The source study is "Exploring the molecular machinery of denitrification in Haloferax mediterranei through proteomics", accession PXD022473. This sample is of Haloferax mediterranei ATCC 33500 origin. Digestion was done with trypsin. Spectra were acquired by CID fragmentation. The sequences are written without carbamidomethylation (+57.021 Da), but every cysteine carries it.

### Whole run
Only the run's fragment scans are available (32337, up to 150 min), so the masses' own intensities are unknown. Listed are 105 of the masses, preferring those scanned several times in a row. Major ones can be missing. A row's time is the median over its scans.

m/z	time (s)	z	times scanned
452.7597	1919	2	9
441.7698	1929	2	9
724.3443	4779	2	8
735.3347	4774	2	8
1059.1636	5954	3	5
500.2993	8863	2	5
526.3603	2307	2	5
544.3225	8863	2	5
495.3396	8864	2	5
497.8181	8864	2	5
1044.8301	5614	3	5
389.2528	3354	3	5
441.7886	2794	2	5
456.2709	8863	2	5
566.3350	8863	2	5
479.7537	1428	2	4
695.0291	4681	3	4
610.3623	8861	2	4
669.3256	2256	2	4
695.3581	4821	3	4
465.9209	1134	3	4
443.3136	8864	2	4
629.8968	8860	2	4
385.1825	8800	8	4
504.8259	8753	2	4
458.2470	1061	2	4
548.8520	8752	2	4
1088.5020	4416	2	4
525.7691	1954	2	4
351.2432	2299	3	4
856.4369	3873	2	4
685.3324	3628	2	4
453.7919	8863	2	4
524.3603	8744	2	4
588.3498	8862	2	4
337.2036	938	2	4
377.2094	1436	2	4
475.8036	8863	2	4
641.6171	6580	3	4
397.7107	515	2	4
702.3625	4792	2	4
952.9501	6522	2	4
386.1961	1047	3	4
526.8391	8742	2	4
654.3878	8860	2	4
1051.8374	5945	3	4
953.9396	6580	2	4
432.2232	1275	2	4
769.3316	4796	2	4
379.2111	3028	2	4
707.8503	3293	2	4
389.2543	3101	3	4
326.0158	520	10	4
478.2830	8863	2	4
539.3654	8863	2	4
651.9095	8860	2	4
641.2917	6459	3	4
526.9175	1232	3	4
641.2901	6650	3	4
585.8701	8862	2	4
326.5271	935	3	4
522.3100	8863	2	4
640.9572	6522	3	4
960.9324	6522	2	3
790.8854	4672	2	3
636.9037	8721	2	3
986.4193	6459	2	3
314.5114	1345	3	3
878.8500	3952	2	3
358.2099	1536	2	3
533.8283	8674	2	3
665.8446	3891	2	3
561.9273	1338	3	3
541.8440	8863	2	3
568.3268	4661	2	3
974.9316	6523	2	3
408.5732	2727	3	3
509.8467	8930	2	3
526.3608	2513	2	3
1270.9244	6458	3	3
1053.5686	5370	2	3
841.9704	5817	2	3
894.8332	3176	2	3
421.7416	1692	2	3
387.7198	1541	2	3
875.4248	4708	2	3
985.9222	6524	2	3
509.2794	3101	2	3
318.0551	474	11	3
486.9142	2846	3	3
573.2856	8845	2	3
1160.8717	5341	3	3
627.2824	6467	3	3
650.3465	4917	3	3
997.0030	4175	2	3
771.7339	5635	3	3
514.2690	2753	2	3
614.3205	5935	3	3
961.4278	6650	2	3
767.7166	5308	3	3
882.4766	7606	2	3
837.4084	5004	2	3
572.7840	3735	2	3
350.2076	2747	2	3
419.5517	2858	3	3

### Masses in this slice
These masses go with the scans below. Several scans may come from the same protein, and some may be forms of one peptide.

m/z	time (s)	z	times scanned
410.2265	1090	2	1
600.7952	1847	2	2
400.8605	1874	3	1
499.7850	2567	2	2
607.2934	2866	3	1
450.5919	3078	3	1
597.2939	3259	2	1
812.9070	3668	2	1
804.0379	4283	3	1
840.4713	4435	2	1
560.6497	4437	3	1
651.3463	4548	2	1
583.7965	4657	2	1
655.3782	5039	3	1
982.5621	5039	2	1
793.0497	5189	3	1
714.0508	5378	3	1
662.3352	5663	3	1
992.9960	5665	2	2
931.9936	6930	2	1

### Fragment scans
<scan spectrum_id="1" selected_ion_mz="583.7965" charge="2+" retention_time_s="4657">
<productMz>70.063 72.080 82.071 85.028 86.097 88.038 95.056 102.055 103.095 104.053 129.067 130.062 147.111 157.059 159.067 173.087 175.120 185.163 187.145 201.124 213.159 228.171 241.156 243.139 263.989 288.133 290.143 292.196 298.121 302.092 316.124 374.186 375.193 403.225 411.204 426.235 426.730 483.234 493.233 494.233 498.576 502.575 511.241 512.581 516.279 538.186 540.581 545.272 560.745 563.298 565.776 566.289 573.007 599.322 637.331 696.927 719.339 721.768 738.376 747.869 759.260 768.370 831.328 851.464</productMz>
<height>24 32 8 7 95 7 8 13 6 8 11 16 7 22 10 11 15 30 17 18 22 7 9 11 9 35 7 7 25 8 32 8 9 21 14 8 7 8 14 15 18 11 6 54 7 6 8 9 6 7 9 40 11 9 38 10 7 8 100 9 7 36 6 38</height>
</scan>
Putative peptide: EWLTAYLDR
Probability: 0.99
Fragment matches:
738.376 y6+
86.097 L/I immonium
566.289 y4+
637.331 y5+
851.464 y7+
288.133 a2+
316.124 b2+
298.121 b2-H2O+
403.225 y3+
175.120 y1+
411.204 b3-H2O+
102.055 a1+
426.235 y7++
88.038 D immonium
290.143 y2+

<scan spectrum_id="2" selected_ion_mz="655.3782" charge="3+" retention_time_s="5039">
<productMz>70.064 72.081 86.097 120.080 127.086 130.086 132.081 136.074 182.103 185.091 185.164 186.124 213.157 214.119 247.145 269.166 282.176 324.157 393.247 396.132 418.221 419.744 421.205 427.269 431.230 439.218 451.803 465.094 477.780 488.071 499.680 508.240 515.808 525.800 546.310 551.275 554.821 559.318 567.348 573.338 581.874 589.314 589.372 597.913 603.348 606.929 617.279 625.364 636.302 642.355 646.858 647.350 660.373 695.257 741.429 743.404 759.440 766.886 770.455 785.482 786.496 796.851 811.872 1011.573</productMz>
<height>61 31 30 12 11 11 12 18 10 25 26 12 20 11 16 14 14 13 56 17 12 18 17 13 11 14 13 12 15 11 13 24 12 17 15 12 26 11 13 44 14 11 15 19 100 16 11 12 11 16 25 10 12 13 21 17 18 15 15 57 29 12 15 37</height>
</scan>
Putative peptide: LVNVFVSPPPEPVTGKLK(+43.01)
Probability: 0.30
Next best: LVNVFVSPPPEPVTGK(+43.01)LK [0.10]
Fragment matches (first sequence):
603.348 y11++
70.064 P immonium
785.482 y7+
393.247 y7++
573.338 b5+
1011.573 y9+
72.081 V immonium
86.097 L/I immonium
185.164 a2+
554.821 y10++
185.091 internal SP
646.858 y12++
741.429 b7-H2O+
213.157 b2+
759.440 b7+
421.205 internal PPPE
247.145 internal VF
546.310 y10-NH3++
589.372 y5+
324.157 internal PPE
120.080 F immonium
186.124 internal GK
431.230 internal FVSP
214.119 internal VN

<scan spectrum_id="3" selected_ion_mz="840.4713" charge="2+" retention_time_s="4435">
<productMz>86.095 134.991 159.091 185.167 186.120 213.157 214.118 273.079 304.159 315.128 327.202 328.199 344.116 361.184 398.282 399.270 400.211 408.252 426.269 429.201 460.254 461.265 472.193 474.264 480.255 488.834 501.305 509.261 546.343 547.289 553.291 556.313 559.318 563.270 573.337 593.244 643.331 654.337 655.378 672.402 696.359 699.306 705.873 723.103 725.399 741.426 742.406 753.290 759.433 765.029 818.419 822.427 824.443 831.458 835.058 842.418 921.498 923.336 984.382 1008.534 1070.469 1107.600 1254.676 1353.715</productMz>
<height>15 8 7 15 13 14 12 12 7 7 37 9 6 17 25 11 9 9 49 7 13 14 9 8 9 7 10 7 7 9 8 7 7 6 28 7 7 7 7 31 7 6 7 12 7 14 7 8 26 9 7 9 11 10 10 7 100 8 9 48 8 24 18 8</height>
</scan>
Putative peptide: LVNVFVSPPPEPVTGK
Probability: 0.99
Fragment matches:
921.498 y9+
426.269 b4+
1008.534 y10+
327.202 b3+
672.402 b6+
573.337 b5+
759.433 b7+
1107.600 y11+
1254.676 y12+
361.184 internal NVF
86.095 L/I immonium
185.167 a2+
213.157 b2+
741.426 b7-H2O+
461.265 y9++
460.254 internal VNVF
214.118 internal VN
824.443 y8+
501.305 y5+
831.458 precursor-H2O++
1353.715 y13+
725.399 y14-H2O++
556.313 b5-NH3+
655.378 b6-NH3+
742.406 b7-NH3+

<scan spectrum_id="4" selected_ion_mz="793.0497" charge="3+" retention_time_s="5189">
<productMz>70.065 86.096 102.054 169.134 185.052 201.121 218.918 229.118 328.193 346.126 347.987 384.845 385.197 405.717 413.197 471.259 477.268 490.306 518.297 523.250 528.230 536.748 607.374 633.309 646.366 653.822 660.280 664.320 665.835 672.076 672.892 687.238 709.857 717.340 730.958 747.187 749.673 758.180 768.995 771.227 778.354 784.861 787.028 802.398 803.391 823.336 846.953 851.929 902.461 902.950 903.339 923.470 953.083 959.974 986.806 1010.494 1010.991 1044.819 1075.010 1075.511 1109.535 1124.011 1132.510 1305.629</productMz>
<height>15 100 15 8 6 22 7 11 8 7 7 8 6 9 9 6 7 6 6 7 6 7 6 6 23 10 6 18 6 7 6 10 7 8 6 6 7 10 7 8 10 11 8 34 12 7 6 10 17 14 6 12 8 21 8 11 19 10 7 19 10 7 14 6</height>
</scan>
Putative peptide: unknown

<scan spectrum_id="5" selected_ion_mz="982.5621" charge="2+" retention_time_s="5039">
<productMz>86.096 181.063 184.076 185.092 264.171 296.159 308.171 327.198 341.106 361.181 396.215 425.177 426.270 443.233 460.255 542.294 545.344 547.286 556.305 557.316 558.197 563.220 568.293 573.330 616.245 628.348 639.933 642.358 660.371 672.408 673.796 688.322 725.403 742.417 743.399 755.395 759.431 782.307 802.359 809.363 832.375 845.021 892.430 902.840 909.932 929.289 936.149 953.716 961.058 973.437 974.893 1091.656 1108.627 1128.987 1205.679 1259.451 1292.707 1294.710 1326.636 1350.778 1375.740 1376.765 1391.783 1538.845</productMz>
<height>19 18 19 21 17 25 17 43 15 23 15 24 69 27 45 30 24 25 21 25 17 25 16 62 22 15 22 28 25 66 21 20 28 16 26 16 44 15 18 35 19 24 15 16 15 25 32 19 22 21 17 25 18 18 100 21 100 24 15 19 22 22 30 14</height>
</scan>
Putative peptide: LVNVFVSPPPEPVTGKLK(+43.01)
Probability: 0.35
Next best: LVNVFVSPPPEPVTGK(+43.01)LK [0.05]
Fragment matches (first sequence):
1292.707 y12+
1205.679 y11+
426.270 b4+
672.408 b6+
573.330 b5+
460.255 internal VNVF
759.431 b7+
327.198 b3+
1391.783 y13+
545.344 a5+
361.181 internal NVF
1375.740 b13+
556.305 b5-NH3+
86.096 L/I immonium
1108.627 y10+
742.417 b7-NH3+
1538.845 y14+

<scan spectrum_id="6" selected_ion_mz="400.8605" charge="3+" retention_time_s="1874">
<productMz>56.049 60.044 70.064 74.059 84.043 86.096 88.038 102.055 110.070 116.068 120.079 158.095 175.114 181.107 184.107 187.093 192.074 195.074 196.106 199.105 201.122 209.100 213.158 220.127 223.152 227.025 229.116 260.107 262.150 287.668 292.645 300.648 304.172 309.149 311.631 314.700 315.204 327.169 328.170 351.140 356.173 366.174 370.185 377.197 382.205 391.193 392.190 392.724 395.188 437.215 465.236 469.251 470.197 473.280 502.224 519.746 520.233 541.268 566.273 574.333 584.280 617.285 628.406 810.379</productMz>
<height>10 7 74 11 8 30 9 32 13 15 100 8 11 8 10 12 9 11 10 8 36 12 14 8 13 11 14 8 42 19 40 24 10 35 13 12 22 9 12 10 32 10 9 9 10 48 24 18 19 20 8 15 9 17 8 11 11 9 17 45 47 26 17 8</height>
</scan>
Putative peptide: FAHLDPEESR
Probability: 0.99
Fragment matches:
120.079 F immonium
70.064 P immonium
391.193 y3+
584.280 b5+
262.150 y2+
292.645 b5++
201.122 internal LD-CO
309.149 y5++
356.173 b3+
102.055 E immonium
86.096 L/I immonium
617.285 y5+
437.215 internal AHLD
395.188 precursor-NH3+++
566.273 b5-H2O+
469.251 b4+
229.116 internal LD
110.070 H immonium
187.093 y3-H2O++
328.170 a3+
520.233 y4+
366.174 internal HLD
88.038 D immonium
502.224 y4-H2O+
158.095 y1-NH3+
810.379 b7+
84.043 E-H2O immonium
60.044 S immonium

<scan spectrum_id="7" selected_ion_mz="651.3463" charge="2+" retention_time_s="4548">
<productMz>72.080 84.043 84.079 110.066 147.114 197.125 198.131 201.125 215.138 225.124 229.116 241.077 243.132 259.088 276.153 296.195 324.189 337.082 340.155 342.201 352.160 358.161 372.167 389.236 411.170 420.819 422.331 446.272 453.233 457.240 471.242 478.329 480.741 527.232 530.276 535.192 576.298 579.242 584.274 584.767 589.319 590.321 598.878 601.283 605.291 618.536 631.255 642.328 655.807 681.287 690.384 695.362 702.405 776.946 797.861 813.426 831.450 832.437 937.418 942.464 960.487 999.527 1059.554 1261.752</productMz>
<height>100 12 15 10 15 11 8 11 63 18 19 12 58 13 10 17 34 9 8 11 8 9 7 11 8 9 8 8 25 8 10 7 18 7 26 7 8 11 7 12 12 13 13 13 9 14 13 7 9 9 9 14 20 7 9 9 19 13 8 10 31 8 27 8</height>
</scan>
Putative peptide: ELVEELAELEK
Probability: 0.99
Fragment matches:
72.080 V immonium
215.138 a2+
243.132 b2+
324.189 b3-H2O+
960.487 y8+
1059.554 y9+
530.276 y9++
453.233 b4-H2O+
702.405 y6+
831.450 y7+
229.116 internal VE
480.741 y8++
225.124 b2-H2O+
147.114 y1+
695.362 b6-H2O+
589.319 y5+
84.043 E-H2O immonium
342.201 b3+
389.236 y3+
276.153 y2+
471.242 b4+
942.464 y8-H2O+
813.426 y7-H2O+
358.161 internal VEE
642.328 precursor-H2O++

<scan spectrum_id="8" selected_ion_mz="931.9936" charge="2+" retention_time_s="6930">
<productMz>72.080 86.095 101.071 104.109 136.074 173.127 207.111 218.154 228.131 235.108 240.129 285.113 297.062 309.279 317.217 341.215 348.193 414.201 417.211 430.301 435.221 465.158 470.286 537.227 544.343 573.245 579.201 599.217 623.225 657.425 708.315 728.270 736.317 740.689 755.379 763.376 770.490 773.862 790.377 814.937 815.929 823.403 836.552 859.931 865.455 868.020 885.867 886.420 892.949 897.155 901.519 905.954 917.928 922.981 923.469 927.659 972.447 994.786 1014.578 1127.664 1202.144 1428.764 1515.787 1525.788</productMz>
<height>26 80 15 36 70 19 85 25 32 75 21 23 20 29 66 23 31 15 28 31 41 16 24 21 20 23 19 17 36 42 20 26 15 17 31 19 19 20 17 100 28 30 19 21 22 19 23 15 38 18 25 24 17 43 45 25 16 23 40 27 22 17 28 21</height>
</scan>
Putative peptide: YALSGDELDEILNIVAK
Probability: 0.99
Fragment matches:
814.937 y15++
207.111 a2+
86.095 L/I immonium
235.108 b2+
136.074 Y immonium
317.217 y3+
923.469 precursor-NH3++
922.981 precursor-H2O++
657.425 y6+
435.221 b4+
1014.578 y9+
228.131 internal LN
430.301 y4+
348.193 b3+
417.211 b4-H2O+
1515.787 y14+
1127.664 y10+
72.080 V immonium
218.154 y2+
341.215 internal ILN
708.315 a7+
544.343 y5+
1428.764 y13+
736.317 b7+

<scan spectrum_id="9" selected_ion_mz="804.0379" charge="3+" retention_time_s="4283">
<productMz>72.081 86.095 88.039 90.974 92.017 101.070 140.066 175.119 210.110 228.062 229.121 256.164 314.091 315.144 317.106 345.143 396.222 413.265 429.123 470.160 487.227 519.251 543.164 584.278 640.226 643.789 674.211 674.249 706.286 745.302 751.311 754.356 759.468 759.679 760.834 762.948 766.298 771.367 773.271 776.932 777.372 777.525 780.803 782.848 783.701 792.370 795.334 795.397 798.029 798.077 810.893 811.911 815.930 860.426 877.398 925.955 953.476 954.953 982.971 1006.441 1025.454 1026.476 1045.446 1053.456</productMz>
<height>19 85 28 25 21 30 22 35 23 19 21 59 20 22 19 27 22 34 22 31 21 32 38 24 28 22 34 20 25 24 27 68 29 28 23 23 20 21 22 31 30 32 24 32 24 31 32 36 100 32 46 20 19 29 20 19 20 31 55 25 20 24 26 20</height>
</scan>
Putative peptide: QDDSGGMVIGEHFGPNGQVFYR
Probability: 0.90
Fragment matches:
798.029 precursor-H2O+++
86.095 L/I immonium
754.356 y13++
982.971 y18++
810.893 y14++
543.164 b6-NH3+
175.119 y1+
674.211 b7-NH3+
101.070 a1+
860.426 y15++
88.039 D immonium
1026.476 y19++
584.278 y10-NH3++
429.123 b4-NH3+
773.271 b8-NH3+
317.106 internal DSGG
925.955 y16++
72.081 V immonium

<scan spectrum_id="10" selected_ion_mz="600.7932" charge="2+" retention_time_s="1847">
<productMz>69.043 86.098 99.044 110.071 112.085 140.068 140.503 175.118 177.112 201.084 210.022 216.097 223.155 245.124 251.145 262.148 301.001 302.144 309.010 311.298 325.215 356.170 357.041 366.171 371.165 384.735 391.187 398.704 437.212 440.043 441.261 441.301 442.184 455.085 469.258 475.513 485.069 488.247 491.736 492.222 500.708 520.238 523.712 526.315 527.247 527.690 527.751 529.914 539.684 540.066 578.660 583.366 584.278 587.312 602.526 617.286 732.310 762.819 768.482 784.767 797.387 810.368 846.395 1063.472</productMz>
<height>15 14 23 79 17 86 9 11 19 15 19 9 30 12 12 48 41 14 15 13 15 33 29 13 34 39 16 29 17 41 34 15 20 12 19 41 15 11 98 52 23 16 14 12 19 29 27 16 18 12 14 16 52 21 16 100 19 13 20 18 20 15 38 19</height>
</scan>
Same neutral mass as scan 6, at another charge and at about the same time. The peaks in common include that scan's b3+, b4+, b5+, b7+, y2+, y3+, y4+ and y5+.
Putative peptide: FAHLDPEESR
Probability: 0.90
Fragment matches:
617.286 y5+
491.736 y8++
110.071 H immonium
584.278 b5+
262.148 y2+
441.261 a4+
356.170 b3+
527.247 y9++
732.310 y6+
469.258 b4+
112.085 R-NH3 immonium
437.212 internal AHLD
520.238 y4+
391.187 y3+
810.368 b7+
86.098 L/I immonium
245.124 y2-NH3+
175.118 y1+

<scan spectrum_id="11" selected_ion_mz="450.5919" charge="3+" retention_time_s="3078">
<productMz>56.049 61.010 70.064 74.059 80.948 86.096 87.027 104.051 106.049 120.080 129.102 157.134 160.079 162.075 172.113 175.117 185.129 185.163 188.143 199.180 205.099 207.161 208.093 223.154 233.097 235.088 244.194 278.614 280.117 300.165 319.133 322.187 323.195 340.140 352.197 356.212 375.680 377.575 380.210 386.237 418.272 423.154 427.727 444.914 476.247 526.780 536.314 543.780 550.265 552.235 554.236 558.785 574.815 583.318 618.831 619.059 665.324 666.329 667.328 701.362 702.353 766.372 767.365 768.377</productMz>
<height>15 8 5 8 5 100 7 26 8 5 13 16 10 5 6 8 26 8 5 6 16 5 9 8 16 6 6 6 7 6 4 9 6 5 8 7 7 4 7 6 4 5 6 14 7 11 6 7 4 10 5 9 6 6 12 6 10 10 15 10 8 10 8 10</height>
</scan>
Putative peptide: LALTHIPNTVDR
Probability: 0.99
Fragment matches:
86.096 L/I immonium
185.129 b2+
157.134 a2+
444.914 precursor-NH3+++
618.831 y11++
526.780 y9++
701.362 y6+
74.059 T immonium
175.117 y1+
352.197 internal LTH
476.247 y8++
583.318 y10++
536.314 b5+
574.815 y10-NH3++
70.064 P immonium

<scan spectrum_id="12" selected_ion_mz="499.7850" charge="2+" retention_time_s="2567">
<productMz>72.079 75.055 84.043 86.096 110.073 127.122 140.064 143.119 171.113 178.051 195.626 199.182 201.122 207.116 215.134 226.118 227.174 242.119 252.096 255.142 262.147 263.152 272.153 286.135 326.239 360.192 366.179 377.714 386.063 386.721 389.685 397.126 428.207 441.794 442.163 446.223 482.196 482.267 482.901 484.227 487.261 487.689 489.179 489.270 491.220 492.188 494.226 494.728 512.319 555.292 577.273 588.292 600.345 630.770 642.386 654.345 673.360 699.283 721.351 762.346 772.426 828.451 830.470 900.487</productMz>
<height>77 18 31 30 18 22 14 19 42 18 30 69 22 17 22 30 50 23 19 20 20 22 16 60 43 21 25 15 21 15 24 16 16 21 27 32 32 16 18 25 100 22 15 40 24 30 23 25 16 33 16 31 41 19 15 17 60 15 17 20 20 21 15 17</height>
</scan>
Putative peptide: VADLLPQSR
Probability: 0.99
Fragment matches:
487.261 y4+
72.079 V immonium
286.135 b3+
171.113 b2+
600.345 y5+
84.043 Q-NH3 immonium
86.096 L/I immonium
828.451 y7+
262.147 y2+
143.119 a2+

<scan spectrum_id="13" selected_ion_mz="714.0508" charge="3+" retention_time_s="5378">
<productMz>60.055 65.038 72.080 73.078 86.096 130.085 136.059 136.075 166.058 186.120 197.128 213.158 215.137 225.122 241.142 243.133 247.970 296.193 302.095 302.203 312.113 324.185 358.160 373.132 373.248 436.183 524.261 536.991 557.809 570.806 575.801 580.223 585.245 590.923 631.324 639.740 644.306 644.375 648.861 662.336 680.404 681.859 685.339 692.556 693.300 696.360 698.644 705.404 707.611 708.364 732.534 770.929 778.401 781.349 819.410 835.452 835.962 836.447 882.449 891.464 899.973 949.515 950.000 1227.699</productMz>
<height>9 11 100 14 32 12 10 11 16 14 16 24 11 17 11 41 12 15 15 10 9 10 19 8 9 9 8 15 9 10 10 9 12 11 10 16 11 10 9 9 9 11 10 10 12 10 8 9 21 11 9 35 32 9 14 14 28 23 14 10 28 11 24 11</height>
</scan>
Against scan 7, the neutral mass is about 838.45 Da heavier. The peaks in common include scan 7's b2+. Shifted by that mass, divided by the ion's charge: that scan's y3+ to 1227.699 (y11+ here), y8++ to 899.973 (y16++ here), y9++ to 949.515 (y17++ here).
Putative peptide: ELVEELAELEKVDNPTAIK
Probability: 0.90
Fragment matches:
72.080 V immonium
243.133 b2+
770.929 y14++
86.096 L/I immonium
899.973 y16++
358.160 internal VEE
225.122 b2-H2O+
835.452 y15++
130.085 y1-NH3+
1227.699 y11+
949.515 y17++
708.364 precursor-NH3+++
215.137 a2+
891.464 y16-NH3++
557.809 y10++

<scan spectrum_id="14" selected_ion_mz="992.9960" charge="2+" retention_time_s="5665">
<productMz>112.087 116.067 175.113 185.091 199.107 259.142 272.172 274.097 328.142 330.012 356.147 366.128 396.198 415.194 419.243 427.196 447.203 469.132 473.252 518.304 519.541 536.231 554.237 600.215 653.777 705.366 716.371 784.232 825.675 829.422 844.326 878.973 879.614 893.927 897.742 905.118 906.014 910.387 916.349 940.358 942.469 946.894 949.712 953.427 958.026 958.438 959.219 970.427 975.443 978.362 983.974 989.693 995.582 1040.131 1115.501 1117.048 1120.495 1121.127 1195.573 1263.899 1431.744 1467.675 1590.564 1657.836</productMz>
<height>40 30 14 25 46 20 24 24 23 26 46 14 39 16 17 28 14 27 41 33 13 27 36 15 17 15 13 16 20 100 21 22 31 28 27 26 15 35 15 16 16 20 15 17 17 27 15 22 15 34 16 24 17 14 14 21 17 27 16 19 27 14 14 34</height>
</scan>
Putative peptide: TPEPEPSITESLADVFPR
Probability: 0.90
Fragment matches:
829.422 y15++
199.107 b2+
112.087 R-NH3 immonium
554.237 b5+
1657.836 y15+
518.304 y4+
1431.744 y13+
536.231 b5-H2O+
272.172 y2+
419.243 y3+
942.469 y17++
983.974 precursor-H2O++
1467.675 b14+
716.371 y13++

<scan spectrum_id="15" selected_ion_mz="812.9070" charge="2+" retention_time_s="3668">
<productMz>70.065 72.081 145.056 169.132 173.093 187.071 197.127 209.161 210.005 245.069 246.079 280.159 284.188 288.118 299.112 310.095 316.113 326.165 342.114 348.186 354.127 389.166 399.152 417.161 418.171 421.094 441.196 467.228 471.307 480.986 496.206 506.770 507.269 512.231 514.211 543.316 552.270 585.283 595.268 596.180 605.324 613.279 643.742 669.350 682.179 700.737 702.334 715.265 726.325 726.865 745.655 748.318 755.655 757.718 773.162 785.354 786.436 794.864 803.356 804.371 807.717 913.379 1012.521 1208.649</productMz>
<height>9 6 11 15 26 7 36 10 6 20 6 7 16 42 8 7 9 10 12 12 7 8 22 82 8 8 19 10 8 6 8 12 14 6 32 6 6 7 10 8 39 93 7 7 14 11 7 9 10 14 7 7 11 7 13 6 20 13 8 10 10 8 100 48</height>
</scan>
Putative peptide: TADEPVPEPIDLSGGK
Probability: 0.90
Fragment matches:
1012.521 y10+
613.279 b6+
417.161 b4+
1208.649 y12+
288.118 b3+
197.127 internal PV
514.211 b5+
173.093 b2+
399.152 b4-H2O+
786.436 y8+
441.196 internal DEPV
169.132 internal PV-CO
507.269 y10++ 13C
726.865 y14++
506.770 y10++
348.186 y4+
595.268 b6-H2O+
316.113 internal ADE
70.065 P immonium
389.166 a4+
496.206 b5-H2O+
669.350 y13++
187.071 internal AD
585.283 a6+
72.081 V immonium

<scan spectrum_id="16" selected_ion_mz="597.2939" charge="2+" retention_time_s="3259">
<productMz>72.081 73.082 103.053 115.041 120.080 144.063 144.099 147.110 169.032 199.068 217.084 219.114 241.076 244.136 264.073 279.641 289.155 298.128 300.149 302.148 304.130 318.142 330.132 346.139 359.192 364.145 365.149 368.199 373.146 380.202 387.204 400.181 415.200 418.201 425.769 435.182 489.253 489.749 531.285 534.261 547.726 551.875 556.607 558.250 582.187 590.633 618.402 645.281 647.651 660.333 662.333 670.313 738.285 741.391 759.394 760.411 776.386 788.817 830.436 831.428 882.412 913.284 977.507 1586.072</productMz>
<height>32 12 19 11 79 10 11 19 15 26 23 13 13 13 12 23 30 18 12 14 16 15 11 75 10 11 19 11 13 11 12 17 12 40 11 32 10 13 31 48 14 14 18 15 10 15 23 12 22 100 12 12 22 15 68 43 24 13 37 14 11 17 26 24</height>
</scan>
Putative peptide: DTFAVELENR
Probability: 0.99
Fragment matches:
660.333 y5+
120.080 F immonium
346.139 b3-H2O+
759.394 y6+
534.261 b5+
418.201 y3+
830.436 y7+
72.081 V immonium
435.182 b4+
531.285 y4+
199.068 b2-H2O+
977.507 y8+
776.386 b7+
217.084 b2+
741.391 y6-H2O+
219.114 internal FA
645.281 b6-H2O+
380.202 y6++
364.145 b3+
489.253 y8++

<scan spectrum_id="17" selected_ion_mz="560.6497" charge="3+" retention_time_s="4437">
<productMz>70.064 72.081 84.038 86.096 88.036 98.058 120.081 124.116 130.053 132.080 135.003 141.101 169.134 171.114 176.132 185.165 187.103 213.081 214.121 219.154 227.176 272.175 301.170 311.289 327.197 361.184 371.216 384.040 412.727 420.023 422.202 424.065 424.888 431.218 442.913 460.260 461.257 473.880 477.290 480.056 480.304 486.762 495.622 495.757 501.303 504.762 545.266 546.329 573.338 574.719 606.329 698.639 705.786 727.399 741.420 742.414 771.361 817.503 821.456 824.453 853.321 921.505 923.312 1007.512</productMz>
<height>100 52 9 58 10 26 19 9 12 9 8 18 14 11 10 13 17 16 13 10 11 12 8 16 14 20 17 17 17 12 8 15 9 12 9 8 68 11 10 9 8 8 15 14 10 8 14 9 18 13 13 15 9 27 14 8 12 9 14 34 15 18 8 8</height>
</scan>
Same neutral mass as scan 3, at another charge and at about the same time. Recurring here: that scan's b3+, b5+, y5+, y8+, y9+ and y9++.
Putative peptide: LVNVFVSPPPEPVTGK
Probability: 0.90
Fragment matches:
70.064 P immonium
461.257 y9++
86.096 L/I immonium
72.081 V immonium
824.453 y8+
727.399 y7+
361.184 internal NVF
120.081 F immonium
921.505 y9+
573.338 b5+
412.727 y8++
741.420 b7-H2O+
495.757 y10-H2O++
327.197 b3+
185.165 a2+
501.303 y5+
742.414 b7-NH3+
504.762 y10++

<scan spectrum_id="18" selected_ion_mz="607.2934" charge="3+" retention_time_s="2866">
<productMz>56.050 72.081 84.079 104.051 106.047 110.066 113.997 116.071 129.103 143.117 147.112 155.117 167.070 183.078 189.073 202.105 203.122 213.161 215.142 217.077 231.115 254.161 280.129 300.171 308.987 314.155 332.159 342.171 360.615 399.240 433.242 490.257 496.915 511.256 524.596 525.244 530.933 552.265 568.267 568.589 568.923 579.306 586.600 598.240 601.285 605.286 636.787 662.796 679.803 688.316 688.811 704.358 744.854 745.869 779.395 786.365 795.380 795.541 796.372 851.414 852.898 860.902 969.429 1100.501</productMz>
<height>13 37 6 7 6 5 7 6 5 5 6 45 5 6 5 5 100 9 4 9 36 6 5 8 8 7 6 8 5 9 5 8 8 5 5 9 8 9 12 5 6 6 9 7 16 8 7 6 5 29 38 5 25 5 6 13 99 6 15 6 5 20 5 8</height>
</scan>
Putative peptide: VMTLSEGNHFVDGGQTK
Probability: 0.99
Fragment matches:
203.122 a2+
795.380 y15++
688.811 y13++ 13C
72.081 V immonium
231.115 b2+
688.316 y13++
744.854 y14++
860.902 y16++
601.285 precursor-H2O+++
786.365 y15-H2O++
605.286 y6+
490.257 y5+
314.155 b3-H2O+
104.051 M immonium
332.159 b3+
851.414 y8+
147.112 y1+
116.071 y2-NH3++
433.242 y4+
704.358 y7+
679.803 y13-NH3++
969.429 b9+
129.103 y1-H2O+

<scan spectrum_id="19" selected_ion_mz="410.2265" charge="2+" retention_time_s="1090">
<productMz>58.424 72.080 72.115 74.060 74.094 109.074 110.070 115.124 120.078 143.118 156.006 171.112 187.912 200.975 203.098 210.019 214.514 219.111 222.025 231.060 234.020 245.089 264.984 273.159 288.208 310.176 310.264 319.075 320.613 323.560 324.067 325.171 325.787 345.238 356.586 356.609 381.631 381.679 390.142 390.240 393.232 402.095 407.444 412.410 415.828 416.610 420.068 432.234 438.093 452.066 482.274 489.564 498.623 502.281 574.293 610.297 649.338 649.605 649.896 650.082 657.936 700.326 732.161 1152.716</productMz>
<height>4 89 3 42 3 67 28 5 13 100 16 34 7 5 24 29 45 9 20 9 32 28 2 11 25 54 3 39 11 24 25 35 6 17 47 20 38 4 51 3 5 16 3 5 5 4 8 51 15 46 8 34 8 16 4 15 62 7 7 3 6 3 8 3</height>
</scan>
Putative peptide: AVFAQQR
Probability: 0.55
Fragment matches:
143.118 a2+
72.080 V immonium
649.338 y5+
325.171 y5++
171.112 b2+
502.281 y4+
120.078 F immonium

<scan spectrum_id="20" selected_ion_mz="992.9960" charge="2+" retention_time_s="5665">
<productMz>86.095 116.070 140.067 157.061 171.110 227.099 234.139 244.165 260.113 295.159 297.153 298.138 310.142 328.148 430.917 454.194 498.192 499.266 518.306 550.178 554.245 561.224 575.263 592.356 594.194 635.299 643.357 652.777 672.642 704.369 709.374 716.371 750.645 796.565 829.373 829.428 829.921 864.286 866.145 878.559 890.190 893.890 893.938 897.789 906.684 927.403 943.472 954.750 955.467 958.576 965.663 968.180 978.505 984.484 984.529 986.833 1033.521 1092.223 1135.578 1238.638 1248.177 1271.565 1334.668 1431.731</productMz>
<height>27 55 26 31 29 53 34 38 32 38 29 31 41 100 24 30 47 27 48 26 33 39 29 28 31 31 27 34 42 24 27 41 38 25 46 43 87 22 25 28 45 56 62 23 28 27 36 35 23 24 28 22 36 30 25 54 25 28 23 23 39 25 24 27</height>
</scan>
The same precursor as scan 14 and at about the same time. The peaks in common include scan 14's b5+, y4+, y13+, y13++ and y15++.
Putative peptide: TPEPEPSITESLADVFPR
Probability: 0.90
Fragment matches:
328.148 b3+
893.938 y16++
518.306 y4+
829.428 y15++
716.371 y13++
310.142 b3-H2O+
554.245 b5+
984.484 precursor-NH3++
171.110 a2+
86.095 L/I immonium
1431.731 y13+
1033.521 y9+
704.369 y6+
1334.668 b13-H2O+

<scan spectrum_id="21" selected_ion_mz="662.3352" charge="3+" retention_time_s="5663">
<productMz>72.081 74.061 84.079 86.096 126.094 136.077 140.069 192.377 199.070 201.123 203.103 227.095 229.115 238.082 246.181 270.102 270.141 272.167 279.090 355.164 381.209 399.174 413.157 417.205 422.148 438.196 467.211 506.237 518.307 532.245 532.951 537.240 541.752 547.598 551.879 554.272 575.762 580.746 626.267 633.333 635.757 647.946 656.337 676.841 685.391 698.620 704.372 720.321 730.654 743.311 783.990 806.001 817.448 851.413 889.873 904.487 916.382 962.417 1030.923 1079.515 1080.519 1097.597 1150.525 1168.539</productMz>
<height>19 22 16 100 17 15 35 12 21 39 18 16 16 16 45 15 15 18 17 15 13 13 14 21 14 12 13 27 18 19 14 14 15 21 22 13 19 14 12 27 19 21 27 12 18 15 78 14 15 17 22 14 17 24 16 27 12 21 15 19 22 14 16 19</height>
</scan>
Putative peptide: TPEPEPSITESLADVFPR
Probability: 0.90
Fragment matches:
86.096 L/I immonium
704.372 y6+
633.333 y5+
904.487 y8+
851.413 b8+
74.061 a1+
72.081 V immonium
1168.539 b11+
518.307 y4+
817.448 y7+
1150.525 b11-H2O+
720.321 b7-H2O+

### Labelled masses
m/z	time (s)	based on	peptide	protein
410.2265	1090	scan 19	AVFAQQR (uncertain)	rpoF, if the peptide is right
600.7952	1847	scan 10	FAHLDPEESR	rpoF
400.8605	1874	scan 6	FAHLDPEESR	rpoF
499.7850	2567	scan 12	VADLLPQSR	rpoF
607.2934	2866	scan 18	VMTLSEGNHFVDGGQTK	Uncharacterized protein (I3R3P4)
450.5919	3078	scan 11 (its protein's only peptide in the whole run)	LALTHIPNTVDR	Alpha/beta hydrolase (I3RA59) (rests on one peptide)
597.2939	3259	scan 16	DTFAVELENR	Uncharacterized protein (I3R3P4)
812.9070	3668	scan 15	TADEPVPEPIDLSGGK	nosL
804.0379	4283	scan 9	QDDSGGMVIGEHFGPNGQVFYR	nosL
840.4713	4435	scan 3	LVNVFVSPPPEPVTGK	Uncharacterized protein (I3R3P4)
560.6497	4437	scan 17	LVNVFVSPPPEPVTGK	Uncharacterized protein (I3R3P4)
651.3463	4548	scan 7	ELVEELAELEK	rpoF
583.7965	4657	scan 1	EWLTAYLDR	nosL
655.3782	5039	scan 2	LVNVFVSPPPEPVTGKLK(+43.01) (only a guess)	Uncharacterized protein (I3R3P4), if the peptide is right
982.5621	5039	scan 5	LVNVFVSPPPEPVTGKLK(+43.01) (only a guess)	Uncharacterized protein (I3R3P4), if the peptide is right
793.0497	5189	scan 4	unlabelled	-
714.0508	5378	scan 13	ELVEELAELEKVDNPTAIK	rpoF
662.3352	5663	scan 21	TPEPEPSITESLADVFPR	Uncharacterized protein (I3R3P4)
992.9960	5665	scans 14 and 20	TPEPEPSITESLADVFPR	Uncharacterized protein (I3R3P4)
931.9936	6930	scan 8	YALSGDELDEILNIVAK	rpoF

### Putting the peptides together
- Scans 1, 9 and 15: 3 peptides of NosL (nosL, I3R9L0). These scans cover residues 39-76 and 194-202 of its 203 residues.
- Scans 3, 14, 16, 17, 18, 20 and 21: 4 peptides of Uncharacterized protein (HFX_1138, I3R3P4). These scans cover residues 28-37, 54-86 and 124-141 of its 192 residues. Scans 2 and 5 may belong here too.
- Scans 6, 7, 8, 10, 12 and 13: 5 peptides of DNA-directed RNA polymerase subunit Rpo4 (rpoF, I3R876). These scans cover residues 51-88 and 100-116 of its 118 residues. Scan 19 may belong here too.